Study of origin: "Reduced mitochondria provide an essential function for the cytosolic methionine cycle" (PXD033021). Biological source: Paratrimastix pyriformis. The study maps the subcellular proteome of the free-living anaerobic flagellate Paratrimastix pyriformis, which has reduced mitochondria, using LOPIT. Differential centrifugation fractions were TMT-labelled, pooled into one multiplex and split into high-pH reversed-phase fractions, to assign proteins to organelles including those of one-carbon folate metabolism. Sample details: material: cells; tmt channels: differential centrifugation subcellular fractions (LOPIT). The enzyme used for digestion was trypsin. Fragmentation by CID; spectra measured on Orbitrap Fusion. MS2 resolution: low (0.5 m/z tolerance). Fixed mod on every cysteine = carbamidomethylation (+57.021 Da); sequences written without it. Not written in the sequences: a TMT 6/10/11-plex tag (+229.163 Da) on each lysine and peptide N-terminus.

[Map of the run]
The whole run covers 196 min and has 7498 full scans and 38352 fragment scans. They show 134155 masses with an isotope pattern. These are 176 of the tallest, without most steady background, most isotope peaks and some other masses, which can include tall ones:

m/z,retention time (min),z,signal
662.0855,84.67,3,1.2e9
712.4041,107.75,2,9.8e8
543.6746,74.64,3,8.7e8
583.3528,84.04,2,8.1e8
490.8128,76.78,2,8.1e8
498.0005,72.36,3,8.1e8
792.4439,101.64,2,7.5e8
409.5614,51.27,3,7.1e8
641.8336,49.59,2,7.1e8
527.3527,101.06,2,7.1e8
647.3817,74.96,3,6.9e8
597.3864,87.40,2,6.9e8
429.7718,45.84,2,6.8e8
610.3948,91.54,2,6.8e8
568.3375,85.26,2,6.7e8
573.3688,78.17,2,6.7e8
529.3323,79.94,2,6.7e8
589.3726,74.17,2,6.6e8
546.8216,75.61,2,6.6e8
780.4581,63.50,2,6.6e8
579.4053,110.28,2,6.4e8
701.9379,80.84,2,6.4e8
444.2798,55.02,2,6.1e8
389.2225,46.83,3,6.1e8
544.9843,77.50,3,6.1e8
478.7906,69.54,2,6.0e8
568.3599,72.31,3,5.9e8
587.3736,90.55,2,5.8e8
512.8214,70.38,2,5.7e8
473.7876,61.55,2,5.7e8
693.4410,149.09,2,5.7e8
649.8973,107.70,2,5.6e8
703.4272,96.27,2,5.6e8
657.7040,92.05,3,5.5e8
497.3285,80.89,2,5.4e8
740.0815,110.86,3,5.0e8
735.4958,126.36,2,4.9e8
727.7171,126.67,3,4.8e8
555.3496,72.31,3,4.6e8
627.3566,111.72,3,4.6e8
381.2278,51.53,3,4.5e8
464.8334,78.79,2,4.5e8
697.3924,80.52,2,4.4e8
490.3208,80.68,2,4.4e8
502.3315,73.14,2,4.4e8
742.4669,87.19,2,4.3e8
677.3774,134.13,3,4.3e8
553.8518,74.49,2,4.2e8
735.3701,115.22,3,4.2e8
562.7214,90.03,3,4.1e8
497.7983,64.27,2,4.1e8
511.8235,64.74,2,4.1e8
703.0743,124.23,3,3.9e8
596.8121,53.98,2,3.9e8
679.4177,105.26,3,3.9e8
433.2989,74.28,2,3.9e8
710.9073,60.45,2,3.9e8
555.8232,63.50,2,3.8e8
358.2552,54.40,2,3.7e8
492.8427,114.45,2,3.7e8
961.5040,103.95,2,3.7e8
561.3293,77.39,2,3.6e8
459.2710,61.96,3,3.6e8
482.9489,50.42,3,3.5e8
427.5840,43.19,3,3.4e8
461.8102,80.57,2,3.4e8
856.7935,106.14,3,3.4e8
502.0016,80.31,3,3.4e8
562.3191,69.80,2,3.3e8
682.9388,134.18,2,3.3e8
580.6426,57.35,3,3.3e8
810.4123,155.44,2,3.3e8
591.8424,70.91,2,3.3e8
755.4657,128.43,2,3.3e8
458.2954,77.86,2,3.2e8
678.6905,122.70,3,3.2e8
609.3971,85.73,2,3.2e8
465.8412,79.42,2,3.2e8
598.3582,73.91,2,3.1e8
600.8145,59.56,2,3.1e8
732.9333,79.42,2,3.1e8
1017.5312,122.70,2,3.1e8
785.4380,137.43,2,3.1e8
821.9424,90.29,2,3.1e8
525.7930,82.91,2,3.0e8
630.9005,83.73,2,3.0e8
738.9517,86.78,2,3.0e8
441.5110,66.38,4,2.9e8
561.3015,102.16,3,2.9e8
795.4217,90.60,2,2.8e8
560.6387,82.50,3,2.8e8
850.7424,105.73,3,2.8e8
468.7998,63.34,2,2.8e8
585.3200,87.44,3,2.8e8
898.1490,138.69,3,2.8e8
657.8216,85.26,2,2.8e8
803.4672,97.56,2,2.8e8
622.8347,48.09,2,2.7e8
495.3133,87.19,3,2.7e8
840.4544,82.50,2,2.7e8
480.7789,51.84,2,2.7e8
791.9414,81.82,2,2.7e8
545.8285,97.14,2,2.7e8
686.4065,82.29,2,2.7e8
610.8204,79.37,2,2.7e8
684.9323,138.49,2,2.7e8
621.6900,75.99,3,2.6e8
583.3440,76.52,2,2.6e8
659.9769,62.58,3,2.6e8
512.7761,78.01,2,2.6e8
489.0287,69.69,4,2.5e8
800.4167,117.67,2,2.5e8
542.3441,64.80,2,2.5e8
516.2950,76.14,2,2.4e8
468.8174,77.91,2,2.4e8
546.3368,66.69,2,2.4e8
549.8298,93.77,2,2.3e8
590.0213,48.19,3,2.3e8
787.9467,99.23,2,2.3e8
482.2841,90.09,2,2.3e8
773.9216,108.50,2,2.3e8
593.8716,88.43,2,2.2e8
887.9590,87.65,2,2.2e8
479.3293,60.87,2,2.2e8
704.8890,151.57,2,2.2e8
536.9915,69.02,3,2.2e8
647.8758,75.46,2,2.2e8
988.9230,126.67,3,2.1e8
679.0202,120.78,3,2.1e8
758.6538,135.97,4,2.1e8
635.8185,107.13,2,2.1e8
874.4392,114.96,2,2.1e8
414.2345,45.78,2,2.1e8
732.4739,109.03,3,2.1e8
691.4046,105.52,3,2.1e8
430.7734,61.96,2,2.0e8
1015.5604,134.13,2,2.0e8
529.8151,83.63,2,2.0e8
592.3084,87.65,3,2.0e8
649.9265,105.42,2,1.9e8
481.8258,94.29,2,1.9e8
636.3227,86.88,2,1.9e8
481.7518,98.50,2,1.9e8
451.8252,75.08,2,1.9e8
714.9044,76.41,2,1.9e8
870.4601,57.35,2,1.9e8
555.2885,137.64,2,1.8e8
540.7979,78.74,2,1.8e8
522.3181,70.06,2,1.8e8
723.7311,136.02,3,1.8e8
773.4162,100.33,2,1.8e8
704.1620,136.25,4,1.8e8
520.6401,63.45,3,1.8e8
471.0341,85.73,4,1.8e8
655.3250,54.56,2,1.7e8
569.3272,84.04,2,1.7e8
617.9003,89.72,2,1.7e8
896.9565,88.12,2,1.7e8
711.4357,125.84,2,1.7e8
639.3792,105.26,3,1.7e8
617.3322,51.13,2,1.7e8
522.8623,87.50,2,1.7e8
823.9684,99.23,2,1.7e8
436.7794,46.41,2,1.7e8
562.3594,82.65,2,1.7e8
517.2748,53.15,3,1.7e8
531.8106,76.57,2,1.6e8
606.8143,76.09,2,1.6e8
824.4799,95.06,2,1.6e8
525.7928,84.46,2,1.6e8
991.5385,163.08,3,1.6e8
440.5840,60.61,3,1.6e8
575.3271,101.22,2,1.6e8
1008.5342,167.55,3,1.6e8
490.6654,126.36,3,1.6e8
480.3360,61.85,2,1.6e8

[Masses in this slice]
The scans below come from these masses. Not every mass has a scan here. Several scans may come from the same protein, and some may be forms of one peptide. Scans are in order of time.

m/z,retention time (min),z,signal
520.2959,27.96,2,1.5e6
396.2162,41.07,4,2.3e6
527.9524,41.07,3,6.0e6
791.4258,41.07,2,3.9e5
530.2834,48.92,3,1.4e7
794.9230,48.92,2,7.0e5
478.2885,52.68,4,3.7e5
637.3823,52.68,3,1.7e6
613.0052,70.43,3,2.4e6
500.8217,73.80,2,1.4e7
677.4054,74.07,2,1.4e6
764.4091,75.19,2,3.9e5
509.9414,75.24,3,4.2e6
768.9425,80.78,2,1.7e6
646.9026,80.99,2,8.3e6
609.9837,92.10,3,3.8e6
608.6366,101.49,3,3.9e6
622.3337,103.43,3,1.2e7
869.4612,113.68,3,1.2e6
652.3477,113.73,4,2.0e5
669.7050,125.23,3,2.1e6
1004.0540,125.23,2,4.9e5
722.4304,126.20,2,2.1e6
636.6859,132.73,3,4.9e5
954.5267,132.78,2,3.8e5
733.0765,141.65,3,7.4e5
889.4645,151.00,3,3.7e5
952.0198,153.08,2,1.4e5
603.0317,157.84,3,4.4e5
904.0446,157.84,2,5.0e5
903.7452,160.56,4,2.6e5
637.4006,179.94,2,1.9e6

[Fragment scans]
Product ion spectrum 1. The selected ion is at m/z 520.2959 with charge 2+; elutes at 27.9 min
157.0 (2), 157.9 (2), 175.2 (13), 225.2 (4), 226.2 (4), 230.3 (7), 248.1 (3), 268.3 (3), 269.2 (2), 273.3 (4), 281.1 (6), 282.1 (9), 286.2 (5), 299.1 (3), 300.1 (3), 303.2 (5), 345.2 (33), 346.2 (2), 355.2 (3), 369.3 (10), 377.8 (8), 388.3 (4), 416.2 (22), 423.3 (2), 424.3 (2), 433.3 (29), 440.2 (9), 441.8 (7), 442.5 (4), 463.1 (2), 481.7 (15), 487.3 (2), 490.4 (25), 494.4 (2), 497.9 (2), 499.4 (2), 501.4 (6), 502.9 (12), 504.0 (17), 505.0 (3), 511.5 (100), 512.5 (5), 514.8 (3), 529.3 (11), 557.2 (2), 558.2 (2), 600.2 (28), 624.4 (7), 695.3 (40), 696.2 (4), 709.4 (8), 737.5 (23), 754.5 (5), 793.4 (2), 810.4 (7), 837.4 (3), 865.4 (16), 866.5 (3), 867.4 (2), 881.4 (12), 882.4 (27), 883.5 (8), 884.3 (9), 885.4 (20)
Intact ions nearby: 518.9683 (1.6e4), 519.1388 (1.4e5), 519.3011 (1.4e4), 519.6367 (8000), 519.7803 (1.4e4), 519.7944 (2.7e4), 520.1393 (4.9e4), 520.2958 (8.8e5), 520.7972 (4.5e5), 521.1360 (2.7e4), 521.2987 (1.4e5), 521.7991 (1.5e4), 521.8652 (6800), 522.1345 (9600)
Proposed peptides:
* DAIAHQR [0.99]
Source protein: Glycoside hydrolase family 25 protein (PAPYR_7846, A0ABQ8UC13)
Marked peaks: 157.0 -> y1-18, 175.2 -> y1, 286.2 -> y2-17, 303.2 -> y2, 345.2 -> b1, 369.3 -> b5^2+, 388.3 -> a2, 416.2 -> b2, 433.3 -> b6^2+, 440.2 -> y3, 501.4 -> a3, 511.5 -> precursor-18^2+, 529.3 -> b3, 600.2 -> b4, 624.4 -> y5, 695.3 -> y6, 696.2 -> y6 M+1, 709.4 -> a5, 737.5 -> b5, 837.4 -> a6, 865.4 -> b6, 866.5 -> b6 M+1

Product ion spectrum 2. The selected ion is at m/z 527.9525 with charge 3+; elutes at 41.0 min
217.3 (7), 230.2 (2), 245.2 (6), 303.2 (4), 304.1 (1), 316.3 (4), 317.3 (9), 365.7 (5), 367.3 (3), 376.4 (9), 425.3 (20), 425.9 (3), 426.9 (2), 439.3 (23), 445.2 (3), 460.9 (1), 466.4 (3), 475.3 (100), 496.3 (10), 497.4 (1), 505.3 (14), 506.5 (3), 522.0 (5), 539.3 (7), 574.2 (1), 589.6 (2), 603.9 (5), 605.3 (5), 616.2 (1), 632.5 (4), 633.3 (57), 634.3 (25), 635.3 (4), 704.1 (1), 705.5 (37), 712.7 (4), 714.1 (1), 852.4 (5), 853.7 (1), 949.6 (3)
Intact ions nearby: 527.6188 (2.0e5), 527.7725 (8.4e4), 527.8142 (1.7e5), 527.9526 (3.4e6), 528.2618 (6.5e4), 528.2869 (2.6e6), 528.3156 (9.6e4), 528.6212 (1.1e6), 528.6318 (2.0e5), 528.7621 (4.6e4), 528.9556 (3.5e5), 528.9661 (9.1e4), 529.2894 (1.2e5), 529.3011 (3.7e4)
Proposed peptides:
* HEHPFAEEK [0.99]
Source protein: EXPERA domain-containing protein (PAPYR_2956, A0ABQ8UNG2)
Marked peaks: 317.3 -> b3^2+, 365.7 -> b4^2+, 367.3 -> b1, 376.4 -> y1, 439.3 -> b5^2+, 496.3 -> b2, 497.4 -> b2 M+1, 505.3 -> y2, 522.0 -> precursor-18^3+, 539.3 -> b7^2+, 603.9 -> b8^2+, 605.3 -> a3, 633.3 -> b3, 634.3 -> y3, 635.3 -> y3 M+1, 705.5 -> y4, 852.4 -> y5, 949.6 -> y6

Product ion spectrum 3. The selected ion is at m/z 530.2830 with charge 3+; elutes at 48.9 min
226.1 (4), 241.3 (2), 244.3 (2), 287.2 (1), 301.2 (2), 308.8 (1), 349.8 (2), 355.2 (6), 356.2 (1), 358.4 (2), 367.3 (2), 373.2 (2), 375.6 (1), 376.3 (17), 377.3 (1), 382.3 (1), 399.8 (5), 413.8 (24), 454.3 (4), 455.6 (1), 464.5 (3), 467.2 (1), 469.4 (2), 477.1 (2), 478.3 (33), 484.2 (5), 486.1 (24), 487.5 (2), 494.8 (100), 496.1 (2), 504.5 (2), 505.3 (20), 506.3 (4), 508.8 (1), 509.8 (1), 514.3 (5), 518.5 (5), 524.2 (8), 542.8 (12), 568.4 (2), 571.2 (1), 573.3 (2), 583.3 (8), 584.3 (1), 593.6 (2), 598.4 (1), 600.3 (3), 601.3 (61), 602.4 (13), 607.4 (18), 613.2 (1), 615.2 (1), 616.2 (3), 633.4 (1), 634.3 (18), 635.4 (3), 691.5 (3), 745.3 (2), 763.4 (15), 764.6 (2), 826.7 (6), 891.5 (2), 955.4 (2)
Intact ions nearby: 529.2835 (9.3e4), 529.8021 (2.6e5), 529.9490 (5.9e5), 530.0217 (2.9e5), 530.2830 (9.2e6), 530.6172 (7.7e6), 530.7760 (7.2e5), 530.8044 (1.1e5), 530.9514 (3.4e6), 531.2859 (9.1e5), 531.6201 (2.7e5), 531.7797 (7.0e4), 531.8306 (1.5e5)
Proposed peptides:
* HSFPQEEEK [0.99]
Source protein: isoleucine--tRNA ligase (PAPYR_809, A0ABQ8UWE3)
Marked peaks: 367.3 -> b1, 376.3 -> y1, 377.3 -> y1 M+1, 413.8 -> b5^2+, 454.3 -> b2, 478.3 -> b6^2+, 486.1 -> y6-18^2+ or y6-17^2+, 487.5 -> y2-18, 494.8 -> y6^2+, 505.3 -> y2, 506.3 -> y2 M+1, 524.2 -> precursor-18^3+, 542.8 -> b7^2+, 568.4 -> y7^2+, 583.3 -> b3-18, 584.3 -> b3-18 M+1, 601.3 -> b3, 602.4 -> b3 M+1, 607.4 -> b8^2+, 634.3 -> y3, 635.4 -> y3 M+1, 763.4 -> y4, 764.6 -> y4 M+1, 891.5 -> y5

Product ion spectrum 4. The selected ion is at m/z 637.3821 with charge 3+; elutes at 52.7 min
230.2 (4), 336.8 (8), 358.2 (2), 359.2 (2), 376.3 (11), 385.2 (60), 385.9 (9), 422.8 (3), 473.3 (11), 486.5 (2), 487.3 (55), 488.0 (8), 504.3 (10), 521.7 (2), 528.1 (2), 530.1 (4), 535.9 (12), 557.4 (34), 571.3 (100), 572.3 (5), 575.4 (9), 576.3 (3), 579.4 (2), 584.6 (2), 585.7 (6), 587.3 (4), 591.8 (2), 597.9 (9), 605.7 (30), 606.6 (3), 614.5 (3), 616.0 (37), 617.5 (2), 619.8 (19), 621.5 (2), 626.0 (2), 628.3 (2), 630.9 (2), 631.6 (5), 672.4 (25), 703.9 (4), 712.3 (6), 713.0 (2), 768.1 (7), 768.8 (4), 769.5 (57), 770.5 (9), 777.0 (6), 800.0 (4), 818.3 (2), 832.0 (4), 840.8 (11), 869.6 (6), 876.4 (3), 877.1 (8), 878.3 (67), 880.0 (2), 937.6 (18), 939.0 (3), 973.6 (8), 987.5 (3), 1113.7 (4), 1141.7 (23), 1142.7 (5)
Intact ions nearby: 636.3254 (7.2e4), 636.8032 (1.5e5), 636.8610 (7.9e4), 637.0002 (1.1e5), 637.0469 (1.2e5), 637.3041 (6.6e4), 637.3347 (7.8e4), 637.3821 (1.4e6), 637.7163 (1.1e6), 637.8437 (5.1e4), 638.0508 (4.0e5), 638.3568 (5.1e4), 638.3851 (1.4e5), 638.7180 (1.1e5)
Proposed peptides:
* QEKEPAPPAQK [0.99]
Source protein: Uncharacterized protein (PAPYR_11591, A0ABQ8U3E5)
Marked peaks: 336.8 -> y4^2+, 358.2 -> b1, 376.3 -> y1, 385.2 -> y5^2+, 422.8 -> b3^2+, 487.3 -> b2, 504.3 -> y2, 535.9 -> b5^2+, 557.4 -> y3-18, 571.3 -> b6^2+, 575.4 -> y3, 576.3 -> y3 M+1, 619.8 -> b7^2+, 672.4 -> y4, 712.3 -> y9^2+, 769.5 -> y5, 770.5 -> y5 M+1, 777.0 -> y10^2+, 937.6 -> y7, 973.6 -> b4, 1141.7 -> b6, 1142.7 -> b6 M+1

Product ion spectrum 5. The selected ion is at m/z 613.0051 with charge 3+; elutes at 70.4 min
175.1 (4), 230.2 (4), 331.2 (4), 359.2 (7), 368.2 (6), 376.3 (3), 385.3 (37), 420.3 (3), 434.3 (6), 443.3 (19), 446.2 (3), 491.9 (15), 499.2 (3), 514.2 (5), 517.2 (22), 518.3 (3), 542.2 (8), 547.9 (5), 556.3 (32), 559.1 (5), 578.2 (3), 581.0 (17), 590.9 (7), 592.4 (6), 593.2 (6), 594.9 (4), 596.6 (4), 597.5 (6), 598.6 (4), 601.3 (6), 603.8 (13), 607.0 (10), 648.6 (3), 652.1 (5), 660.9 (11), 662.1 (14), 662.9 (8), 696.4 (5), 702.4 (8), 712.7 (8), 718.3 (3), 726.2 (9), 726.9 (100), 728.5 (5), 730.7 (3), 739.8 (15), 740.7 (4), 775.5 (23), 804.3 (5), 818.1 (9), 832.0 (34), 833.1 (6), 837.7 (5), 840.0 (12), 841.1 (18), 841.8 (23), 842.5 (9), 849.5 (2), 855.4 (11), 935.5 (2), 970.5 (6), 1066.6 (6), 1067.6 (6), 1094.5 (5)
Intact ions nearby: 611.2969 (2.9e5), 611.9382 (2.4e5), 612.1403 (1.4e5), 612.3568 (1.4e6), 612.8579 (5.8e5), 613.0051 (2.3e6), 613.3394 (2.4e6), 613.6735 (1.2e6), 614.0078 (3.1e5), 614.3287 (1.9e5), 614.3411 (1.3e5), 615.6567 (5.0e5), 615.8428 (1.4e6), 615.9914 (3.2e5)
Proposed peptides:
* ESAPPRDELVEPIR [0.99]
Source protein: ATP-dependent RNA helicase DOB1 (PAPYR_3085, A0ABQ8UNS2)
Marked peaks: 175.1 -> y1, 331.2 -> a1, 359.2 -> b1, 385.3 -> y3, 446.2 -> b2, 491.9 -> b7^2+, 499.2 -> b3-18, 514.2 -> y4, 517.2 -> b3, 518.3 -> b3 M+1, 556.3 -> b8^2+, 607.0 -> precursor-18^3+, 660.9 -> y11^2+, 662.1 -> b10^2+, 696.4 -> y12^2+, 726.2 -> y6, 726.9 -> b11^2+, 739.8 -> y13^2+, 775.5 -> b12^2+, 832.0 -> b13^2+, 849.5 -> b6-18, 855.4 -> y7, 970.5 -> y8

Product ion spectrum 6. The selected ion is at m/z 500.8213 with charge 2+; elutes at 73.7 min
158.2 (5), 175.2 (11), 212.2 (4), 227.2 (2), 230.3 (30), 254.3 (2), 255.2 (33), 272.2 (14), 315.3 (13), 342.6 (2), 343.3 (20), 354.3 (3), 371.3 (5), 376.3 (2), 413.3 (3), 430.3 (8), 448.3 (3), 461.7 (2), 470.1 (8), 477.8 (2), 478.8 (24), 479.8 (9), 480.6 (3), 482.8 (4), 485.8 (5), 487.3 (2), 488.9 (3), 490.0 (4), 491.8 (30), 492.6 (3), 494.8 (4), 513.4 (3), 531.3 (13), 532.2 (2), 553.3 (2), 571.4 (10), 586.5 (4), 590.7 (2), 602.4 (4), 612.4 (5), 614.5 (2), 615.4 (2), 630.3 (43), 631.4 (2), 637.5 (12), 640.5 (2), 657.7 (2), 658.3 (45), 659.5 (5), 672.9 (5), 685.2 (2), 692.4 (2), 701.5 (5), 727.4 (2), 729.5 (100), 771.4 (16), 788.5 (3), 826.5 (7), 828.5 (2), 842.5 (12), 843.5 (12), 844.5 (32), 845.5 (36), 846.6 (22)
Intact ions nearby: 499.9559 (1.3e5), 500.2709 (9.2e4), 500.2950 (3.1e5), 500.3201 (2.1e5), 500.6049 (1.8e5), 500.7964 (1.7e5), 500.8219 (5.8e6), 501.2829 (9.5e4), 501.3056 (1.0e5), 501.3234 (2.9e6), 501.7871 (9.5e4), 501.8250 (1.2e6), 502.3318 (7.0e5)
Proposed peptides:
* LSTVVPR [0.99]
Source protein: isoleucine--tRNA ligase (PAPYR_809, A0ABQ8UWE3)
Marked peaks: 158.2 -> y1-17, 175.2 -> y1, 272.2 -> y2, 315.3 -> a1, 343.3 -> b1, 354.3 -> y3-17, 371.3 -> y3, 430.3 -> b2, 491.8 -> precursor-18^2+, 513.4 -> b3-18, 531.3 -> b3, 532.2 -> b3 M+1, 571.4 -> y5, 612.4 -> b4-18, 630.3 -> b4, 631.4 -> b4 M+1, 658.3 -> y6, 701.5 -> a5, 729.5 -> b5, 826.5 -> b6

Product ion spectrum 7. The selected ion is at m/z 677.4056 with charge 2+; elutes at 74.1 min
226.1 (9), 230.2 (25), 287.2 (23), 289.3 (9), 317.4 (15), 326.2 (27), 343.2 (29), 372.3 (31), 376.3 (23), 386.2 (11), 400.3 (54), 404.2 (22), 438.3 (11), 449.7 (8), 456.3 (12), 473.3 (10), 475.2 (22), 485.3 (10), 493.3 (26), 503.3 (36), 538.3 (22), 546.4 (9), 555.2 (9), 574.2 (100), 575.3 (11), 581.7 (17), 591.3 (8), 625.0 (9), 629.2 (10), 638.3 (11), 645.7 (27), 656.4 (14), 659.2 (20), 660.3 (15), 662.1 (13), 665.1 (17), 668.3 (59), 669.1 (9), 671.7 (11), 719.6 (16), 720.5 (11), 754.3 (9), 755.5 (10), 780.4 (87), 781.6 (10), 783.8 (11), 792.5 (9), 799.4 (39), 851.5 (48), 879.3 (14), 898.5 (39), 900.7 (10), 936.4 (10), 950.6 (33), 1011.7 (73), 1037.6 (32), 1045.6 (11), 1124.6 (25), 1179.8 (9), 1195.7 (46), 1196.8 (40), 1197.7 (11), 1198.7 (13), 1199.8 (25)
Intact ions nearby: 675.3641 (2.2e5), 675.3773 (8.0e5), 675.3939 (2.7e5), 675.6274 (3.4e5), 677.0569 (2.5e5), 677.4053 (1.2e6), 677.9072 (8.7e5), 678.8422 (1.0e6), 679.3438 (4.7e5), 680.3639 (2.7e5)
Proposed peptides:
* SSVAPQVIPAR [0.99]
Source protein: Glycosyl hydrolase (PAPYR_11776, A0ABQ8U760)
Marked peaks: 326.2 -> y3-17, 343.2 -> y3, 386.2 -> b2-18, 404.2 -> b2, 438.3 -> y4-18, 456.3 -> y4, 475.2 -> a3, 485.3 -> b3-18, 503.3 -> b3, 538.3 -> y5-17, 546.4 -> a4, 574.2 -> b4, 575.3 -> b4 M+1, 668.3 -> precursor-18^2+, 780.4 -> y7, 781.6 -> y7 M+1, 799.4 -> b6, 851.5 -> y8, 898.5 -> b7, 950.6 -> y9, 1011.7 -> b8, 1037.6 -> y10, 1179.8 -> b10

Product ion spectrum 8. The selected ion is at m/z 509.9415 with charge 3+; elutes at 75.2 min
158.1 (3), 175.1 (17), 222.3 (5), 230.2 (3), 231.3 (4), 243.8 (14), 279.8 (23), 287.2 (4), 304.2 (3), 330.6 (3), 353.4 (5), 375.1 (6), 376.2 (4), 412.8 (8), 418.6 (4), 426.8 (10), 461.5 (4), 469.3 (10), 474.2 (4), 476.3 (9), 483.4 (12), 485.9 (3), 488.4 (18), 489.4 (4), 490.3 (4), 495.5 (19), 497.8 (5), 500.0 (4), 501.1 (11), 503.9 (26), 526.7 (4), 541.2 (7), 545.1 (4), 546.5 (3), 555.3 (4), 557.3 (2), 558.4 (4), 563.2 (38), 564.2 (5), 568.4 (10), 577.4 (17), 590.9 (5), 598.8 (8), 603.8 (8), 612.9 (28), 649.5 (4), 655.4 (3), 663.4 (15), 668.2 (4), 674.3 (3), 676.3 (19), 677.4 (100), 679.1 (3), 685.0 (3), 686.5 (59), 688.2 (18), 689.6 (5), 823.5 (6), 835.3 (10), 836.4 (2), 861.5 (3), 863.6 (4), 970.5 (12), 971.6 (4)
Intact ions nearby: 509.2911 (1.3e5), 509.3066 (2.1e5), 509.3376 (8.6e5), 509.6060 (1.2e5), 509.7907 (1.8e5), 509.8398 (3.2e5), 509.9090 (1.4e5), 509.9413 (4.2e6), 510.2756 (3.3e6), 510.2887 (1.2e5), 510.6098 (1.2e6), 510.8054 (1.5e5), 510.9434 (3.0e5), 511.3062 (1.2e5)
Proposed peptides:
* GRDFFLSTAER [0.99]
Source protein: isoleucine--tRNA ligase (PAPYR_809, A0ABQ8UWE3)
Marked peaks: 175.1 -> y1, 279.8 -> b3^2+, 287.2 -> b1, 304.2 -> y2, 375.1 -> y3, 426.8 -> b5^2+, 476.3 -> y4, 483.4 -> b6^2+, 485.9 -> y8^2+, 503.9 -> precursor-18^3+, 526.7 -> b7^2+, 541.2 -> b3-17, 563.2 -> y5, 564.2 -> y5 M+1, 568.4 -> b8-18^2+, 577.4 -> b8^2+, 603.8 -> b9-18^2+, 612.9 -> b9^2+, 676.3 -> y6, 677.4 -> b10^2+, 688.2 -> b4-17, 823.5 -> y7, 970.5 -> y8, 971.6 -> y8 M+1

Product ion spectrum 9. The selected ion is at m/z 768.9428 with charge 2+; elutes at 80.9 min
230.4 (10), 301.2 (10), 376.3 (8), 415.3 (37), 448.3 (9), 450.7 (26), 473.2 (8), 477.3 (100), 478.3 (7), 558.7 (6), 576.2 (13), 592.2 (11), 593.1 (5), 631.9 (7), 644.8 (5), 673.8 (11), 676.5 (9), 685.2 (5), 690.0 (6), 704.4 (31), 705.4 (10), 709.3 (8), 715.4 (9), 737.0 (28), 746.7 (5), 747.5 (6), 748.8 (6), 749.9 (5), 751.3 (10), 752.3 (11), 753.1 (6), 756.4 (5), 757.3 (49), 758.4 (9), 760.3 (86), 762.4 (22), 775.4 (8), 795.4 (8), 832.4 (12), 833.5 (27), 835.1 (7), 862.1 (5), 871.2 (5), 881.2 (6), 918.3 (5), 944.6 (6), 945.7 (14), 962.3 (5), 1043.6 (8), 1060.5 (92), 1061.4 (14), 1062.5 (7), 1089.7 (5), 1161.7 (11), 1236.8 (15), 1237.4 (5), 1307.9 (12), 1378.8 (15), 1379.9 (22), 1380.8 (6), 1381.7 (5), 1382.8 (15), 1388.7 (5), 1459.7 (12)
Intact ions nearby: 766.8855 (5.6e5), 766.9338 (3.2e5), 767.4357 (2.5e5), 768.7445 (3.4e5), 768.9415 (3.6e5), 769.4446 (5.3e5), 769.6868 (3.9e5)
Proposed peptides:
* AFQQAGLDTK [0.99]
Source protein: Glycosyl hydrolase (PAPYR_11776, A0ABQ8U760)
Marked peaks: 301.2 -> b1, 376.3 -> y1, 448.3 -> b2, 477.3 -> y2, 478.3 -> y2 M+1, 576.2 -> b3, 592.2 -> y3, 593.1 -> y3 M+1, 676.5 -> a4, 704.4 -> b4, 747.5 -> a5, 757.3 -> b5-18, 760.3 -> precursor-18^2+, 762.4 -> y5, 775.4 -> b5, 832.4 -> b6, 833.5 -> y6, 944.6 -> y7-17, 945.7 -> b7, 1043.6 -> b8-17, 1060.5 -> b8, 1061.4 -> b8 M+1, 1089.7 -> y8, 1161.7 -> b9, 1236.8 -> y9

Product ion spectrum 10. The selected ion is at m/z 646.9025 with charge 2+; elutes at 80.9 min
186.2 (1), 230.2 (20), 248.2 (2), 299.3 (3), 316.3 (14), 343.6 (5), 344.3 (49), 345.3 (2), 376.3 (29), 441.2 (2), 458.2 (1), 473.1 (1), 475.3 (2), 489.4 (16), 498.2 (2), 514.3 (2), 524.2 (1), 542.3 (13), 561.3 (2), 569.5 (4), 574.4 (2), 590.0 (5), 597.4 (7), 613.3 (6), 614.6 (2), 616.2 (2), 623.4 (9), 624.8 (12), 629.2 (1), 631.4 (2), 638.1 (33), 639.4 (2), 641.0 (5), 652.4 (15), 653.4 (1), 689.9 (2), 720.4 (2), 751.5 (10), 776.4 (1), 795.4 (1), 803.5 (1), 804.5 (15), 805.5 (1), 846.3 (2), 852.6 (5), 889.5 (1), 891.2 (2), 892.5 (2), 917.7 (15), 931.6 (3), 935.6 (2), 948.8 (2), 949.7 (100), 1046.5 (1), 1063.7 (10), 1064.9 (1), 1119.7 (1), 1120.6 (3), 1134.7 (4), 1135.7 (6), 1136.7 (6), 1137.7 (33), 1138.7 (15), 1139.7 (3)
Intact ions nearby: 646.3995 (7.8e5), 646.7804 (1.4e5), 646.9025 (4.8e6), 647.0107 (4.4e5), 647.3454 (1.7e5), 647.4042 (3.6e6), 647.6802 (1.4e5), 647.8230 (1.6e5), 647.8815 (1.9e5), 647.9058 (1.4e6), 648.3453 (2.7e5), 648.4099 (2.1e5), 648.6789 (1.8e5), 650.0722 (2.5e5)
Proposed peptides:
* NPTVYIK [0.99]
Source protein: Uncharacterized protein (PAPYR_11591, A0ABQ8U3E5)
Marked peaks: 316.3 -> a1, 344.3 -> b1, 376.3 -> y1, 441.2 -> b2, 489.4 -> y2, 542.3 -> b3, 613.3 -> a4, 623.4 -> b4-18, 638.1 -> precursor-18^2+, 652.4 -> y3, 653.4 -> y3 M+1, 751.5 -> y4, 804.5 -> b5, 805.5 -> b5 M+1, 852.6 -> y5, 917.7 -> b6, 931.6 -> y6-18, 949.7 -> y6

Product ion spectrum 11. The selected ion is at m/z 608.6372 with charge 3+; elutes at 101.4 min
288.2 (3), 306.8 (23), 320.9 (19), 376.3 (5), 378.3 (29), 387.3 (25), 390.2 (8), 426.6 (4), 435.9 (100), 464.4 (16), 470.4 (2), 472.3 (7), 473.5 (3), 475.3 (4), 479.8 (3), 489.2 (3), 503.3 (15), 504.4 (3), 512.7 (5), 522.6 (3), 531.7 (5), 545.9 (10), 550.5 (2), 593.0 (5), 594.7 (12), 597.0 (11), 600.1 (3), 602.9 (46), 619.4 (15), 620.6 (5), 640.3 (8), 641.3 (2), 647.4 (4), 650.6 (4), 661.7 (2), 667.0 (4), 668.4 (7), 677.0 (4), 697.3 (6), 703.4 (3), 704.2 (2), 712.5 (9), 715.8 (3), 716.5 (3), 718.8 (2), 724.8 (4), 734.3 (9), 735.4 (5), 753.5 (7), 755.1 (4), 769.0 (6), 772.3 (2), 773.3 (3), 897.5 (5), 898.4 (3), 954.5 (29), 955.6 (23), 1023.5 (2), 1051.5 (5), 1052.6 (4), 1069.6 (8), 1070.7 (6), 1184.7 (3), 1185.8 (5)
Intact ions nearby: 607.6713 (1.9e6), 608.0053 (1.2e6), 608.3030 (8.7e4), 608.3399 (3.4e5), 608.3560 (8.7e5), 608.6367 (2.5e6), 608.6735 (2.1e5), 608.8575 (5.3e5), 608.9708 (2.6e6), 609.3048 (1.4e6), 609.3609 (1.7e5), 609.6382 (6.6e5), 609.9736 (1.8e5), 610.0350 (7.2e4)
Proposed peptides:
* CLHDN(deam)GYDFAIIR [0.99]
Source protein: Glycoside hydrolase family 25 protein (PAPYR_7846, A0ABQ8UC13)
Marked peaks: 288.2 -> y2, 320.9 -> b3^2+, 378.3 -> b4^2+, 390.2 -> b1, 435.9 -> b5^2+, 464.4 -> b6^2+, 472.3 -> y4, 475.3 -> a2, 503.3 -> b2, 504.4 -> b2 M+1, 545.9 -> b7^2+, 594.7 -> b8-17^2+ or b8-18^2+, 602.9 -> precursor-18^3+, 619.4 -> y5, 640.3 -> b3, 641.3 -> b3 M+1, 677.0 -> b9^2+, 712.5 -> b10^2+, 734.3 -> y6, 735.4 -> y6 M+1, 769.0 -> b11^2+, 897.5 -> y7, 898.4 -> y7 M+1, 954.5 -> y8, 1051.5 -> y9-18, 1069.6 -> y9, 1070.7 -> y9 M+1, 1184.7 -> y10

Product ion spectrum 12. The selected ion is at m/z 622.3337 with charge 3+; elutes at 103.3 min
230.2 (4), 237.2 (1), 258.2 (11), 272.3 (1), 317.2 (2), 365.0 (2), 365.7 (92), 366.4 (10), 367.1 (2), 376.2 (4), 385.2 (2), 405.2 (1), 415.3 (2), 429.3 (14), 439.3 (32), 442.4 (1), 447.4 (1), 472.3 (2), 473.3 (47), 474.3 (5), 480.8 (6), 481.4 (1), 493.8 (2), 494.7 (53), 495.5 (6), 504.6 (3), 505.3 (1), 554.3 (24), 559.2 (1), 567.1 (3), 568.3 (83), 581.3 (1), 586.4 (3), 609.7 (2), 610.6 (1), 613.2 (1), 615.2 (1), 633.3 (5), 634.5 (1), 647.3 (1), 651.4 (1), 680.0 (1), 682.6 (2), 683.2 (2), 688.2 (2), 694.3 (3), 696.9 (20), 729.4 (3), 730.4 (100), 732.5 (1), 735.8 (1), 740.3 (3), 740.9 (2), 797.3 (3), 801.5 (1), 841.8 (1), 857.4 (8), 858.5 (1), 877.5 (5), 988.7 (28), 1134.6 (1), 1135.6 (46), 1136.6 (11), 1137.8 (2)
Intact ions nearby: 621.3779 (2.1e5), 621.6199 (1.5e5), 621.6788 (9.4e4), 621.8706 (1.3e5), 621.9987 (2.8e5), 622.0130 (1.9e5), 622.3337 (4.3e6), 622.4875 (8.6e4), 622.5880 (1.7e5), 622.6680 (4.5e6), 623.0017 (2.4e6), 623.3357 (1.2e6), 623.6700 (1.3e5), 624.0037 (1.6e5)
Proposed peptides:
* HVDIYMFPCPK [0.99]
Source protein: Glycoside hydrolase family 25 protein (PAPYR_7846, A0ABQ8UC13)
Marked peaks: 317.2 -> y3^2+, 365.7 -> y4^2+, 376.2 -> y1, 429.3 -> b5^2+, 439.3 -> y5^2+, 473.3 -> y2, 474.3 -> y2 M+1, 494.7 -> b6^2+, 504.6 -> y6^2+, 568.3 -> b7^2+, 586.4 -> y7^2+, 633.3 -> y3, 694.3 -> b4, 696.9 -> b9^2+, 730.4 -> y4, 857.4 -> b5, 858.5 -> b5 M+1, 877.5 -> y5, 1135.6 -> b7, 1136.6 -> b7 M+1

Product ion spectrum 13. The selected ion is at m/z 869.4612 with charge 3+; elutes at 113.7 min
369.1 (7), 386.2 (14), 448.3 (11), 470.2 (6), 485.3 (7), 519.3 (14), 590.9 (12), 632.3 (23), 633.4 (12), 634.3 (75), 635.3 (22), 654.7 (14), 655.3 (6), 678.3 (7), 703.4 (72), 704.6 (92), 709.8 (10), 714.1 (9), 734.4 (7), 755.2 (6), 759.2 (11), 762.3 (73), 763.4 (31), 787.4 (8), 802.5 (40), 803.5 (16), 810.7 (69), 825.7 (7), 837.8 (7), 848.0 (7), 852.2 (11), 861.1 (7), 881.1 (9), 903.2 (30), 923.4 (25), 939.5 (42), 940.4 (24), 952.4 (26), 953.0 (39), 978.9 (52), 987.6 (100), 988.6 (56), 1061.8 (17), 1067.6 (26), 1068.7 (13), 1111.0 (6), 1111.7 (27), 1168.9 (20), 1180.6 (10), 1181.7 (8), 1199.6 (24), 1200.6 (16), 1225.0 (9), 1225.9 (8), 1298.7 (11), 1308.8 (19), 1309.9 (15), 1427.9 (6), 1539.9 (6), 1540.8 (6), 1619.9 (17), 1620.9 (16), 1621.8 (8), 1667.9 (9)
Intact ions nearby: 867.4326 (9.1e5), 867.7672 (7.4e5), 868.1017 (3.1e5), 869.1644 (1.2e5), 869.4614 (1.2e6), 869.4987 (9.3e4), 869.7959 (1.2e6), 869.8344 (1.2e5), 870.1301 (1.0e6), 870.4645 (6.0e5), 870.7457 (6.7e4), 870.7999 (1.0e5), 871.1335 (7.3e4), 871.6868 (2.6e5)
Proposed peptides:
* FAADQPQPDVGALQHVAFVNPR [0.99]
Source protein: Glycosyl hydrolase (PAPYR_11776, A0ABQ8U760)
Marked peaks: 386.2 -> y3, 448.3 -> b2, 485.3 -> y4, 519.3 -> b3, 590.9 -> y10^2+, 632.3 -> y5, 633.4 -> y5 M+1, 634.3 -> b4, 635.3 -> b4 M+1, 655.3 -> y12^2+, 678.3 -> b11^2+, 703.4 -> y6, 704.6 -> y13^2+, 714.1 -> b12^2+, 734.4 -> a5, 762.3 -> b5 or y14^2+, 802.5 -> y7, 803.5 -> y7 M+1, 810.7 -> y15^2+, 825.7 -> b14-18^2+, 903.2 -> b15^2+, 923.4 -> y17^2+, 939.5 -> y8, 940.4 -> y8 M+1, 952.4 -> b16^2+, 1061.8 -> b18^2+, 1067.6 -> y9, 1068.7 -> y9 M+1, 1111.0 -> b19^2+, 1180.6 -> y10, 1181.7 -> y10 M+1, 1199.6 -> b9, 1200.6 -> b9 M+1, 1298.7 -> b10, 1308.8 -> y12, 1309.9 -> y12 M+1, 1539.9 -> b13, 1540.8 -> b13 M+1, 1619.9 -> y15, 1620.9 -> y15 M+1, 1667.9 -> b14

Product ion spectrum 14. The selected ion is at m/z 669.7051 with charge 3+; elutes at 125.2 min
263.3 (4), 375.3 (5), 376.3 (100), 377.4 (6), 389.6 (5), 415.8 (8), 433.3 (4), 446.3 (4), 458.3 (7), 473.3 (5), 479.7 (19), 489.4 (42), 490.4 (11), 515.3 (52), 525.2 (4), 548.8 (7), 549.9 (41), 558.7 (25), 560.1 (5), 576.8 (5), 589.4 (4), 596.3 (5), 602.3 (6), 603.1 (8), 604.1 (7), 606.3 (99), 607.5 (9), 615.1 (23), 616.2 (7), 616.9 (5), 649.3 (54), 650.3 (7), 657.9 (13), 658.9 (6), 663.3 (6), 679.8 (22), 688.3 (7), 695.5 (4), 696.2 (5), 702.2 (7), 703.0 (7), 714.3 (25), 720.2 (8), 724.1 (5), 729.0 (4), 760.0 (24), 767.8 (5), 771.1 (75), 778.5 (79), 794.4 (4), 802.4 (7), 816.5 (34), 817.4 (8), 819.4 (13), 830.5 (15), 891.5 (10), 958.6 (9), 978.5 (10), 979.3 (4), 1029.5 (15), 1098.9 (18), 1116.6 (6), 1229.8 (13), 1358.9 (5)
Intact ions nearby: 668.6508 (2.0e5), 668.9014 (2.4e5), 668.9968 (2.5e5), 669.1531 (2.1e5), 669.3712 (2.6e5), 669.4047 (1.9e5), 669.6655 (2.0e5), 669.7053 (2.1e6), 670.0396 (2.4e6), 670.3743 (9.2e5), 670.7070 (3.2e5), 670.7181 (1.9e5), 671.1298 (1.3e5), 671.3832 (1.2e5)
Proposed peptides:
* LDPFQQASIECIK [0.99]
Source protein: ATP-dependent RNA helicase DOB1 (PAPYR_3085, A0ABQ8UNS2)
Marked peaks: 376.3 -> y1, 377.4 -> y1 M+1, 415.8 -> b5^2+, 446.3 -> y5^2+, 458.3 -> b2, 479.7 -> b6^2+, 489.4 -> y2, 490.4 -> y2 M+1, 515.3 -> b7^2+, 549.9 -> b8-18^2+, 558.7 -> b8^2+, 589.4 -> y8^2+, 606.3 -> b9-18^2+, 615.1 -> b9^2+, 649.3 -> y3, 650.3 -> y3 M+1, 679.8 -> b10^2+, 760.0 -> b11^2+, 778.5 -> y4, 816.5 -> b12^2+, 830.5 -> b5, 891.5 -> y5, 958.6 -> b6, 978.5 -> y6, 1029.5 -> b7, 1116.6 -> b8, 1229.8 -> b9

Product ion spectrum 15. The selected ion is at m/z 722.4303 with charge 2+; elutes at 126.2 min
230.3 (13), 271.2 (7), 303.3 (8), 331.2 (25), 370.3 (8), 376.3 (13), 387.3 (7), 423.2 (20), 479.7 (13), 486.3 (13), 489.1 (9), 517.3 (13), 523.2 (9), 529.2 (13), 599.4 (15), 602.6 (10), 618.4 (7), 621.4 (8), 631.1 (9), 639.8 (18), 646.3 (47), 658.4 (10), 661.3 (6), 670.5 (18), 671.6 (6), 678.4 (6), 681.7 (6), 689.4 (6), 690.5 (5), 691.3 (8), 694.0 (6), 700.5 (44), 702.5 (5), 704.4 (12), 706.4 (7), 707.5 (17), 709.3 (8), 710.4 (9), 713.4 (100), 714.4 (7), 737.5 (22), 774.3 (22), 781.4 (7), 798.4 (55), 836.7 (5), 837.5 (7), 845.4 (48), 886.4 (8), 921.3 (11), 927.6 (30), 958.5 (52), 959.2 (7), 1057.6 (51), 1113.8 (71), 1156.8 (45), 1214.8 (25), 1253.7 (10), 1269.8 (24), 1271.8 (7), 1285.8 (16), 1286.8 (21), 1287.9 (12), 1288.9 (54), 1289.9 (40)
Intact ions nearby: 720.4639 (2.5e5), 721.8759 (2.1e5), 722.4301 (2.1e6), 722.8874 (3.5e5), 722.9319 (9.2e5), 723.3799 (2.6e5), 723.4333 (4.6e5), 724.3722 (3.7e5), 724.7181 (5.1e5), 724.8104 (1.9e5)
Proposed peptides:
* TWEQALVVLR [0.99]
Source protein: RRM domain-containing protein (PAPYR_870, A0ABQ8UV02)
Marked peaks: 271.2 -> y2-17, 303.3 -> a1, 331.2 -> b1, 370.3 -> y3-17, 387.3 -> y3, 486.3 -> y4, 517.3 -> b2, 599.4 -> y5, 618.4 -> a3, 646.3 -> b3, 670.5 -> y6, 671.6 -> y6 M+1, 713.4 -> precursor-18^2+, 774.3 -> b4, 781.4 -> y7-17, 798.4 -> y7, 845.4 -> b5, 927.6 -> y8, 958.5 -> b6, 1057.6 -> b7, 1113.8 -> y9, 1156.8 -> b8, 1269.8 -> b9

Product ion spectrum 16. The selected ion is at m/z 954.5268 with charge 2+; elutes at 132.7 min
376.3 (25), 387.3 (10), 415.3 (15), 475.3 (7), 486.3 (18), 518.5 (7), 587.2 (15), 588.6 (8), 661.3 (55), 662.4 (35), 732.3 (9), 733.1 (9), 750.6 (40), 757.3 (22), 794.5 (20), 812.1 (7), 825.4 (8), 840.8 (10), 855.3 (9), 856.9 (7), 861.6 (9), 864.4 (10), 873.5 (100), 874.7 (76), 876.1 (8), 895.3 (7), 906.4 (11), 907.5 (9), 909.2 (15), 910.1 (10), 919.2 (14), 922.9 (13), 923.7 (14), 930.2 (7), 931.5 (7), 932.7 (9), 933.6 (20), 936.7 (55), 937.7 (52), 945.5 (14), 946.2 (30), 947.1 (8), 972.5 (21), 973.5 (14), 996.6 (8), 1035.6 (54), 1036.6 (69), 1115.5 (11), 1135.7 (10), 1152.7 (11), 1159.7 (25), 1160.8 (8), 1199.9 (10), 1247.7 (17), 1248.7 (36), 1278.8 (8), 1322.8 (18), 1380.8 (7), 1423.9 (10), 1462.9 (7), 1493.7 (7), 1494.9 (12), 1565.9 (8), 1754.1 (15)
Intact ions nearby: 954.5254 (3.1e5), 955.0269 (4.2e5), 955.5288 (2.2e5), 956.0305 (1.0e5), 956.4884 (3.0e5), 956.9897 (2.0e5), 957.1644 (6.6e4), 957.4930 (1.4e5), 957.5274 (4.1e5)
Proposed peptides:
* NAATYWVPDWVK [0.99]
Source protein: isoleucine--tRNA ligase (PAPYR_809, A0ABQ8UWE3)
Marked peaks: 376.3 -> y1, 387.3 -> a2, 415.3 -> b2, 475.3 -> y2, 486.3 -> b3, 587.2 -> b4, 661.3 -> y3 or y8^2+, 732.3 -> b5-18, 750.6 -> b5, 873.5 -> y5, 936.7 -> b6, 945.5 -> precursor-18^2+, 972.5 -> y6, 973.5 -> y6 M+1, 1035.6 -> b7, 1115.5 -> b8-17, 1247.7 -> b9, 1493.7 -> y10

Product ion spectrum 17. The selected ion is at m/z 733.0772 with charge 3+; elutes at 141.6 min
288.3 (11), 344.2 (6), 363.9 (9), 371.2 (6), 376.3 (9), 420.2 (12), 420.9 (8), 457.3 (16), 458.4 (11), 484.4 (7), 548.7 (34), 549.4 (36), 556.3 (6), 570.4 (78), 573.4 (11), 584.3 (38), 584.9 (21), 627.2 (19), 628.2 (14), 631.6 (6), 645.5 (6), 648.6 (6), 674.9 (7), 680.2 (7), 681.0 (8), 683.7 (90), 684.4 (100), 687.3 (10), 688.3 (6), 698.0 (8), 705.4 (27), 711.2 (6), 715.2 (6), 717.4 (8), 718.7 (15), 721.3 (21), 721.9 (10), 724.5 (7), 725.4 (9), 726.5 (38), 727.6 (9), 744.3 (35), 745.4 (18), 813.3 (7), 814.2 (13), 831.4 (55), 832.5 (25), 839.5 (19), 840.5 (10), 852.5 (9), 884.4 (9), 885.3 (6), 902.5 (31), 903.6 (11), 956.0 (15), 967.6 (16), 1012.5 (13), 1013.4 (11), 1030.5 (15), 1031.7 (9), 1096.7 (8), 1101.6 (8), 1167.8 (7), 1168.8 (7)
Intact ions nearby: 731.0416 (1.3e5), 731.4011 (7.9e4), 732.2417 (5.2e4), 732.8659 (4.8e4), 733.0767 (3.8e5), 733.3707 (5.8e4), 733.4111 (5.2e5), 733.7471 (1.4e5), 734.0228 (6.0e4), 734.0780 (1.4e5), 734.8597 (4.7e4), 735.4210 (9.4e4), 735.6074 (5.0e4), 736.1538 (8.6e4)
Proposed peptides:
* AALAAVLQEAQASGNDGLLR [0.99]
Source protein: Caspase recruitment domain-containing protein 6 (PAPYR_1984, A0ABQ8USW0)
Marked peaks: 363.9 -> b6^2+ or y7-18^2+, 457.3 -> a3, 573.4 -> y5, 584.3 -> b10^2+, 627.2 -> b5, 648.6 -> b11^2+, 674.9 -> b12-18^2+, 684.4 -> b12^2+, 687.3 -> y6, 688.3 -> y6 M+1, 726.5 -> b6, 744.3 -> y7, 745.4 -> y7 M+1, 831.4 -> y8, 832.5 -> y8 M+1, 839.5 -> b7, 840.5 -> b7 M+1, 884.4 -> y9-18, 885.3 -> y9-18 M+1, 902.5 -> y9, 903.6 -> y9 M+1, 967.6 -> b8, 1012.5 -> b19^2+ or y10-18, 1030.5 -> y10, 1031.7 -> y10 M+1, 1096.7 -> b9, 1101.6 -> y11, 1167.8 -> b10

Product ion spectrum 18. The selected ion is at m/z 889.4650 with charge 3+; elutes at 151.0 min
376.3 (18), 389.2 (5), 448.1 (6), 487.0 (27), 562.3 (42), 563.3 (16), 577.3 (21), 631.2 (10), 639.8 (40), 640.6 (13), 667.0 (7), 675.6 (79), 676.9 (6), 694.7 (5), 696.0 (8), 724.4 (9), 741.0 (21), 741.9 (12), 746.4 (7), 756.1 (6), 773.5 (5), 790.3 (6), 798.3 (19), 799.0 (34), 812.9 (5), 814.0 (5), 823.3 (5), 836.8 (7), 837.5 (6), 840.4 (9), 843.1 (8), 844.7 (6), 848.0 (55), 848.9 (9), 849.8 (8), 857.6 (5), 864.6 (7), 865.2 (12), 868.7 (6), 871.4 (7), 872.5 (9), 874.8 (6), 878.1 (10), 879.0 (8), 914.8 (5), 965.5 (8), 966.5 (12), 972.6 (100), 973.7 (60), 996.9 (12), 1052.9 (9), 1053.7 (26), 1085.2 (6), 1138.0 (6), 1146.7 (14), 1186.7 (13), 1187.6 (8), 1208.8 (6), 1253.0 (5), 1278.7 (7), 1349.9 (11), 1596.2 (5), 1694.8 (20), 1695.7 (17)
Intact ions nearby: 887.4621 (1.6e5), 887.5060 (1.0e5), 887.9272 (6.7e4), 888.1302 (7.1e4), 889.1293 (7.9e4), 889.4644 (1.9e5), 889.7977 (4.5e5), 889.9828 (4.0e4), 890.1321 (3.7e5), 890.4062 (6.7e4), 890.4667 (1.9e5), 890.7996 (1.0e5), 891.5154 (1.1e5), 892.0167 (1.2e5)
Proposed peptides:
* AIYDMAANQAAMDVPEAIWK [0.99]
Source protein: Uncharacterized protein (PAPYR_11591, A0ABQ8U3E5)
Marked peaks: 376.3 -> y1, 487.0 -> y6^2+, 562.3 -> y2, 563.3 -> y2 M+1, 577.3 -> b3, 631.2 -> b10-18^2+, 639.8 -> b10^2+, 675.6 -> y3 or b11^2+, 741.0 -> b12^2+, 746.4 -> y4, 798.3 -> b13^2+, 823.3 -> b5, 848.0 -> b14^2+, 857.6 -> y5-18, 878.1 -> y14-18^2+, 965.5 -> b7, 972.6 -> y6, 973.7 -> y6 M+1, 996.9 -> b17^2+, 1052.9 -> b18^2+, 1186.7 -> y8, 1187.6 -> y8 M+1, 1278.7 -> b10, 1349.9 -> b11, 1694.8 -> b14, 1695.7 -> b14 M+1

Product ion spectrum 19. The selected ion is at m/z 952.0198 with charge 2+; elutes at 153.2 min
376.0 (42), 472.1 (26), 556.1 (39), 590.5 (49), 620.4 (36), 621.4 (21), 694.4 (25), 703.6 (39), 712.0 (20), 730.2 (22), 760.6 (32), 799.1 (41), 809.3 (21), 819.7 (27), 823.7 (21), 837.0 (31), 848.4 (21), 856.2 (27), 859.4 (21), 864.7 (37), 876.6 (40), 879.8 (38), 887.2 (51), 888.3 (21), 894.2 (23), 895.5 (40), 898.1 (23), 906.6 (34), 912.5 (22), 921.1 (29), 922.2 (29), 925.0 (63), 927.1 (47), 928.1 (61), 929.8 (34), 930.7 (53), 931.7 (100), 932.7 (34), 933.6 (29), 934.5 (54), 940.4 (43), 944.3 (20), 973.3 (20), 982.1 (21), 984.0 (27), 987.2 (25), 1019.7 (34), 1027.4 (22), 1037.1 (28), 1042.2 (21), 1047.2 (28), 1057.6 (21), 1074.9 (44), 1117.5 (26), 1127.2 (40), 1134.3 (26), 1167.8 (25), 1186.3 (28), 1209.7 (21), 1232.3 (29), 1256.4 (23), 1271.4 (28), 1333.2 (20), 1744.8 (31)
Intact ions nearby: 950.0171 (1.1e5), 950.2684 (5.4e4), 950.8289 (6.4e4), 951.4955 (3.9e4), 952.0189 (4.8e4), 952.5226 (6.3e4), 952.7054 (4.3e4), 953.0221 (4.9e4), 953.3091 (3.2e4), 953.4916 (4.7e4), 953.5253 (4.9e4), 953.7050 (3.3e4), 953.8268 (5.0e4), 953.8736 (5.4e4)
Proposed peptides: unassigned

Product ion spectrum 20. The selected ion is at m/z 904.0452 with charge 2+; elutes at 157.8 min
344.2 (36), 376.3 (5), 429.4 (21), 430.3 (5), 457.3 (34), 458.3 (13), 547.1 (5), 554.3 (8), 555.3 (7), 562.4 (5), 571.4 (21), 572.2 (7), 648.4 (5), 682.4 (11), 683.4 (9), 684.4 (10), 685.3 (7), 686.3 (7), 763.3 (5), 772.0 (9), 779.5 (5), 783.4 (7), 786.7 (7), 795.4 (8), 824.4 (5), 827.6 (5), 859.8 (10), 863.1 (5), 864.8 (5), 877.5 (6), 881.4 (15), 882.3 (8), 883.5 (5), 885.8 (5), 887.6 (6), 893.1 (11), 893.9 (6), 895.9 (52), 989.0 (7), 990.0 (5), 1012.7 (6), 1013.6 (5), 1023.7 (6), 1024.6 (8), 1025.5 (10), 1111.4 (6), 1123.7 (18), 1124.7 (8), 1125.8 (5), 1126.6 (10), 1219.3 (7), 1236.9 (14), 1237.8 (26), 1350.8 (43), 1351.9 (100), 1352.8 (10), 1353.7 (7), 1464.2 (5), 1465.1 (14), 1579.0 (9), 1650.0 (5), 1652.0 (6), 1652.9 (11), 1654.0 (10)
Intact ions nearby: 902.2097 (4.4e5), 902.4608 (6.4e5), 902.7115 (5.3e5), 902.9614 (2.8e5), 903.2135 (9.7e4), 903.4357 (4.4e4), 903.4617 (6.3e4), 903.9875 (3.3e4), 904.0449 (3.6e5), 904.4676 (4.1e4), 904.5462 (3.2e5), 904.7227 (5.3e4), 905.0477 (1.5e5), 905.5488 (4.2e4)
Proposed peptides:
* NLPQLTQVLPWLR [0.99]
Source protein: ATP-dependent RNA helicase DOB1 (PAPYR_3085, A0ABQ8UNS2)
Marked peaks: 344.2 -> b1, 429.4 -> a2, 457.3 -> b2, 458.3 -> b2 M+1, 571.4 -> y4, 682.4 -> b4, 684.4 -> y5, 783.4 -> y6, 795.4 -> b5, 895.9 -> precursor-17^2+, 1012.7 -> y8, 1024.6 -> b7, 1123.7 -> b8, 1124.7 -> b8 M+1, 1236.9 -> b9, 1350.8 -> y11

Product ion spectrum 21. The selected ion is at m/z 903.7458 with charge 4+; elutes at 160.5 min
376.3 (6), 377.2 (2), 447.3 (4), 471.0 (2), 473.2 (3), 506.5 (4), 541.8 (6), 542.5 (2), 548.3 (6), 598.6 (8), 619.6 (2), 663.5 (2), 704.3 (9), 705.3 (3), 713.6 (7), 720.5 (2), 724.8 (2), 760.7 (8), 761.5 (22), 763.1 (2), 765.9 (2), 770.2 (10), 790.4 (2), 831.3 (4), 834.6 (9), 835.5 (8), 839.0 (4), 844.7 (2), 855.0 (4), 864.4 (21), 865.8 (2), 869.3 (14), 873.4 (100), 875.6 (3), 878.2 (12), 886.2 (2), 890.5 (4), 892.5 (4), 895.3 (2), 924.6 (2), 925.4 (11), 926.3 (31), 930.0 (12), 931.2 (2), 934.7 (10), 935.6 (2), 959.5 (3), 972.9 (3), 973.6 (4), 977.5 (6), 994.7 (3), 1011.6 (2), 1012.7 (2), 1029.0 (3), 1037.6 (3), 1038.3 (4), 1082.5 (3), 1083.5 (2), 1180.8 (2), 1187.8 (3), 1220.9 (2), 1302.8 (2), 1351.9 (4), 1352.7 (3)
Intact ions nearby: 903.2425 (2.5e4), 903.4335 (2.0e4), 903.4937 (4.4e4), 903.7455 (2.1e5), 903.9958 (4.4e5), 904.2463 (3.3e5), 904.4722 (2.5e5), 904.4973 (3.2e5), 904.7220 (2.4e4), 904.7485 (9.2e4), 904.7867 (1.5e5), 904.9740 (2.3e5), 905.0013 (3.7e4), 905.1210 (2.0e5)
Proposed peptides:
* QAGGPSAAAAALETLESLPPTAAATATATATATAK [0.90]
Source protein: ATP-dependent RNA helicase DOB1 (PAPYR_3085, A0ABQ8UNS2)
Marked peaks: 376.3 -> y1, 447.3 -> y2, 548.3 -> y3, 598.6 -> b12^2+, 720.5 -> y5, 770.2 -> b15^2+ or a7, 834.6 -> b16^2+, 864.4 -> y17-18^2+ or y17-17^2+, 869.3 -> b8, 873.4 -> y17^2+, 878.2 -> b17^2+, 892.5 -> y7, 925.4 -> b18-18^2+, 930.0 -> y18^2+, 934.7 -> b18^2+, 1011.6 -> b10, 1037.6 -> y20^2+, 1082.5 -> b11, 1083.5 -> b11 M+1

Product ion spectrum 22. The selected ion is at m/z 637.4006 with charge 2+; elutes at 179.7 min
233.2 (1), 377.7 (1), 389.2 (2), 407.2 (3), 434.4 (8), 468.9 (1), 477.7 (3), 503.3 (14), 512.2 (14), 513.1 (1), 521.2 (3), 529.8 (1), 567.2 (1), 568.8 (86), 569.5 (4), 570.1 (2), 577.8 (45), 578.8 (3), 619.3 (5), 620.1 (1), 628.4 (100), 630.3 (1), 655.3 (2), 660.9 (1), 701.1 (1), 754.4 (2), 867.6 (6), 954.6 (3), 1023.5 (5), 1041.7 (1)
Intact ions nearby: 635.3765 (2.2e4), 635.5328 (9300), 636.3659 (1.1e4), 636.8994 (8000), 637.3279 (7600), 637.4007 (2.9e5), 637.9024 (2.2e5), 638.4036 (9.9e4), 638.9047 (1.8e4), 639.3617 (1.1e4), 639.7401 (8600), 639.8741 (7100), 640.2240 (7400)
Proposed peptides: unidentified

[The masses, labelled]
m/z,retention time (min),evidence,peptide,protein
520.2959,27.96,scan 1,DAIAHQR,Glycoside hydrolase family 25 protein (A0ABQ8UC13)
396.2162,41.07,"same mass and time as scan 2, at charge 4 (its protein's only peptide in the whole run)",HEHPFAEEK,EXPERA domain-containing protein (A0ABQ8UNG2) (rests on one peptide)
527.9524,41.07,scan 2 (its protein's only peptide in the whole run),HEHPFAEEK,EXPERA domain-containing protein (A0ABQ8UNG2) (rests on one peptide)
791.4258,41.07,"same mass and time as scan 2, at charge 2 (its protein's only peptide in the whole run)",HEHPFAEEK,EXPERA domain-containing protein (A0ABQ8UNG2) (rests on one peptide)
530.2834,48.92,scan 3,HSFPQEEEK,isoleucine--tRNA ligase (A0ABQ8UWE3)
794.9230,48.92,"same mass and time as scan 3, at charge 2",HSFPQEEEK,isoleucine--tRNA ligase (A0ABQ8UWE3)
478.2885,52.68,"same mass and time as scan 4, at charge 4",QEKEPAPPAQK,Uncharacterized protein (A0ABQ8U3E5)
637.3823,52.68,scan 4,QEKEPAPPAQK,Uncharacterized protein (A0ABQ8U3E5)
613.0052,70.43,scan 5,ESAPPRDELVEPIR,ATP-dependent RNA helicase DOB1 (A0ABQ8UNS2)
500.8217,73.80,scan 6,LSTVVPR,isoleucine--tRNA ligase (A0ABQ8UWE3)
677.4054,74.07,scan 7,SSVAPQVIPAR,Glycosyl hydrolase (A0ABQ8U760)
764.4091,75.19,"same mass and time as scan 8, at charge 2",GRDFFLSTAER,isoleucine--tRNA ligase (A0ABQ8UWE3)
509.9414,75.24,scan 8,GRDFFLSTAER,isoleucine--tRNA ligase (A0ABQ8UWE3)
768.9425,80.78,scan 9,AFQQAGLDTK,Glycosyl hydrolase (A0ABQ8U760)
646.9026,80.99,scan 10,NPTVYIK,Uncharacterized protein (A0ABQ8U3E5)
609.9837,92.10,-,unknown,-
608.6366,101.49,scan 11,CLHDN(deam)GYDFAIIR,Glycoside hydrolase family 25 protein (A0ABQ8UC13)
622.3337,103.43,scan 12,HVDIYMFPCPK,Glycoside hydrolase family 25 protein (A0ABQ8UC13)
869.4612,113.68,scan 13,FAADQPQPDVGALQHVAFVNPR,Glycosyl hydrolase (A0ABQ8U760)
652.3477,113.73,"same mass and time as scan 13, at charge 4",FAADQPQPDVGALQHVAFVNPR,Glycosyl hydrolase (A0ABQ8U760)
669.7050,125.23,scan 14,LDPFQQASIECIK,ATP-dependent RNA helicase DOB1 (A0ABQ8UNS2)
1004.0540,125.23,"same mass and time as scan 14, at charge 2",LDPFQQASIECIK,ATP-dependent RNA helicase DOB1 (A0ABQ8UNS2)
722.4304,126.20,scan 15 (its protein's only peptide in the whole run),TWEQALVVLR,RRM domain-containing protein (A0ABQ8UV02) (rests on one peptide)
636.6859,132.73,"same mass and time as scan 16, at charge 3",NAATYWVPDWVK,isoleucine--tRNA ligase (A0ABQ8UWE3)
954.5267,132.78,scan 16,NAATYWVPDWVK,isoleucine--tRNA ligase (A0ABQ8UWE3)
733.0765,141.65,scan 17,AALAAVLQEAQASGNDGLLR,Caspase recruitment domain-containing protein 6 (A0ABQ8USW0)
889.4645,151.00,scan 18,AIYDMAANQAAMDVPEAIWK,Uncharacterized protein (A0ABQ8U3E5)
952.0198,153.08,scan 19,unknown,-
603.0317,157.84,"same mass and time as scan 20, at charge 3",NLPQLTQVLPWLR,ATP-dependent RNA helicase DOB1 (A0ABQ8UNS2)
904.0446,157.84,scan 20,NLPQLTQVLPWLR,ATP-dependent RNA helicase DOB1 (A0ABQ8UNS2)
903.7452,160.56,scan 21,QAGGPSAAAAALETLESLPPTAAATATATATATAK,ATP-dependent RNA helicase DOB1 (A0ABQ8UNS2)
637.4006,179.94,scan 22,unknown,-

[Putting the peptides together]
- Scans 1, 11 and 12: 3 peptides of Glycoside hydrolase family 25 protein (PAPYR_7846, A0ABQ8UC13). These scans cover residues 33-45, 71-81 and 91-97 of its 209 residues.
- Scans 3, 6, 8 and 16: 4 peptides of isoleucine--tRNA ligase (PAPYR_809, A0ABQ8UWE3). These scans cover residues 9-17, 431-442, 717-723 and 1079-1089 of its 1092 residues.
- Scans 4, 10 and 18: 3 peptides of Uncharacterized protein (PAPYR_11591, A0ABQ8U3E5). These scans cover residues 34-44, 106-112 and 487-506 of its 692 residues.
- Scans 5, 14, 20 and 21: 4 peptides of ATP-dependent RNA helicase DOB1 (PAPYR_3085, A0ABQ8UNS2). These scans cover residues 95-107, 392-404, 695-729 and 1069-1082 of its 1206 residues.
- Scans 7, 9 and 13: 3 peptides of Glycosyl hydrolase (PAPYR_11776, A0ABQ8U760). These scans cover residues 260-269, 423-444 and 468-478 of its 489 residues.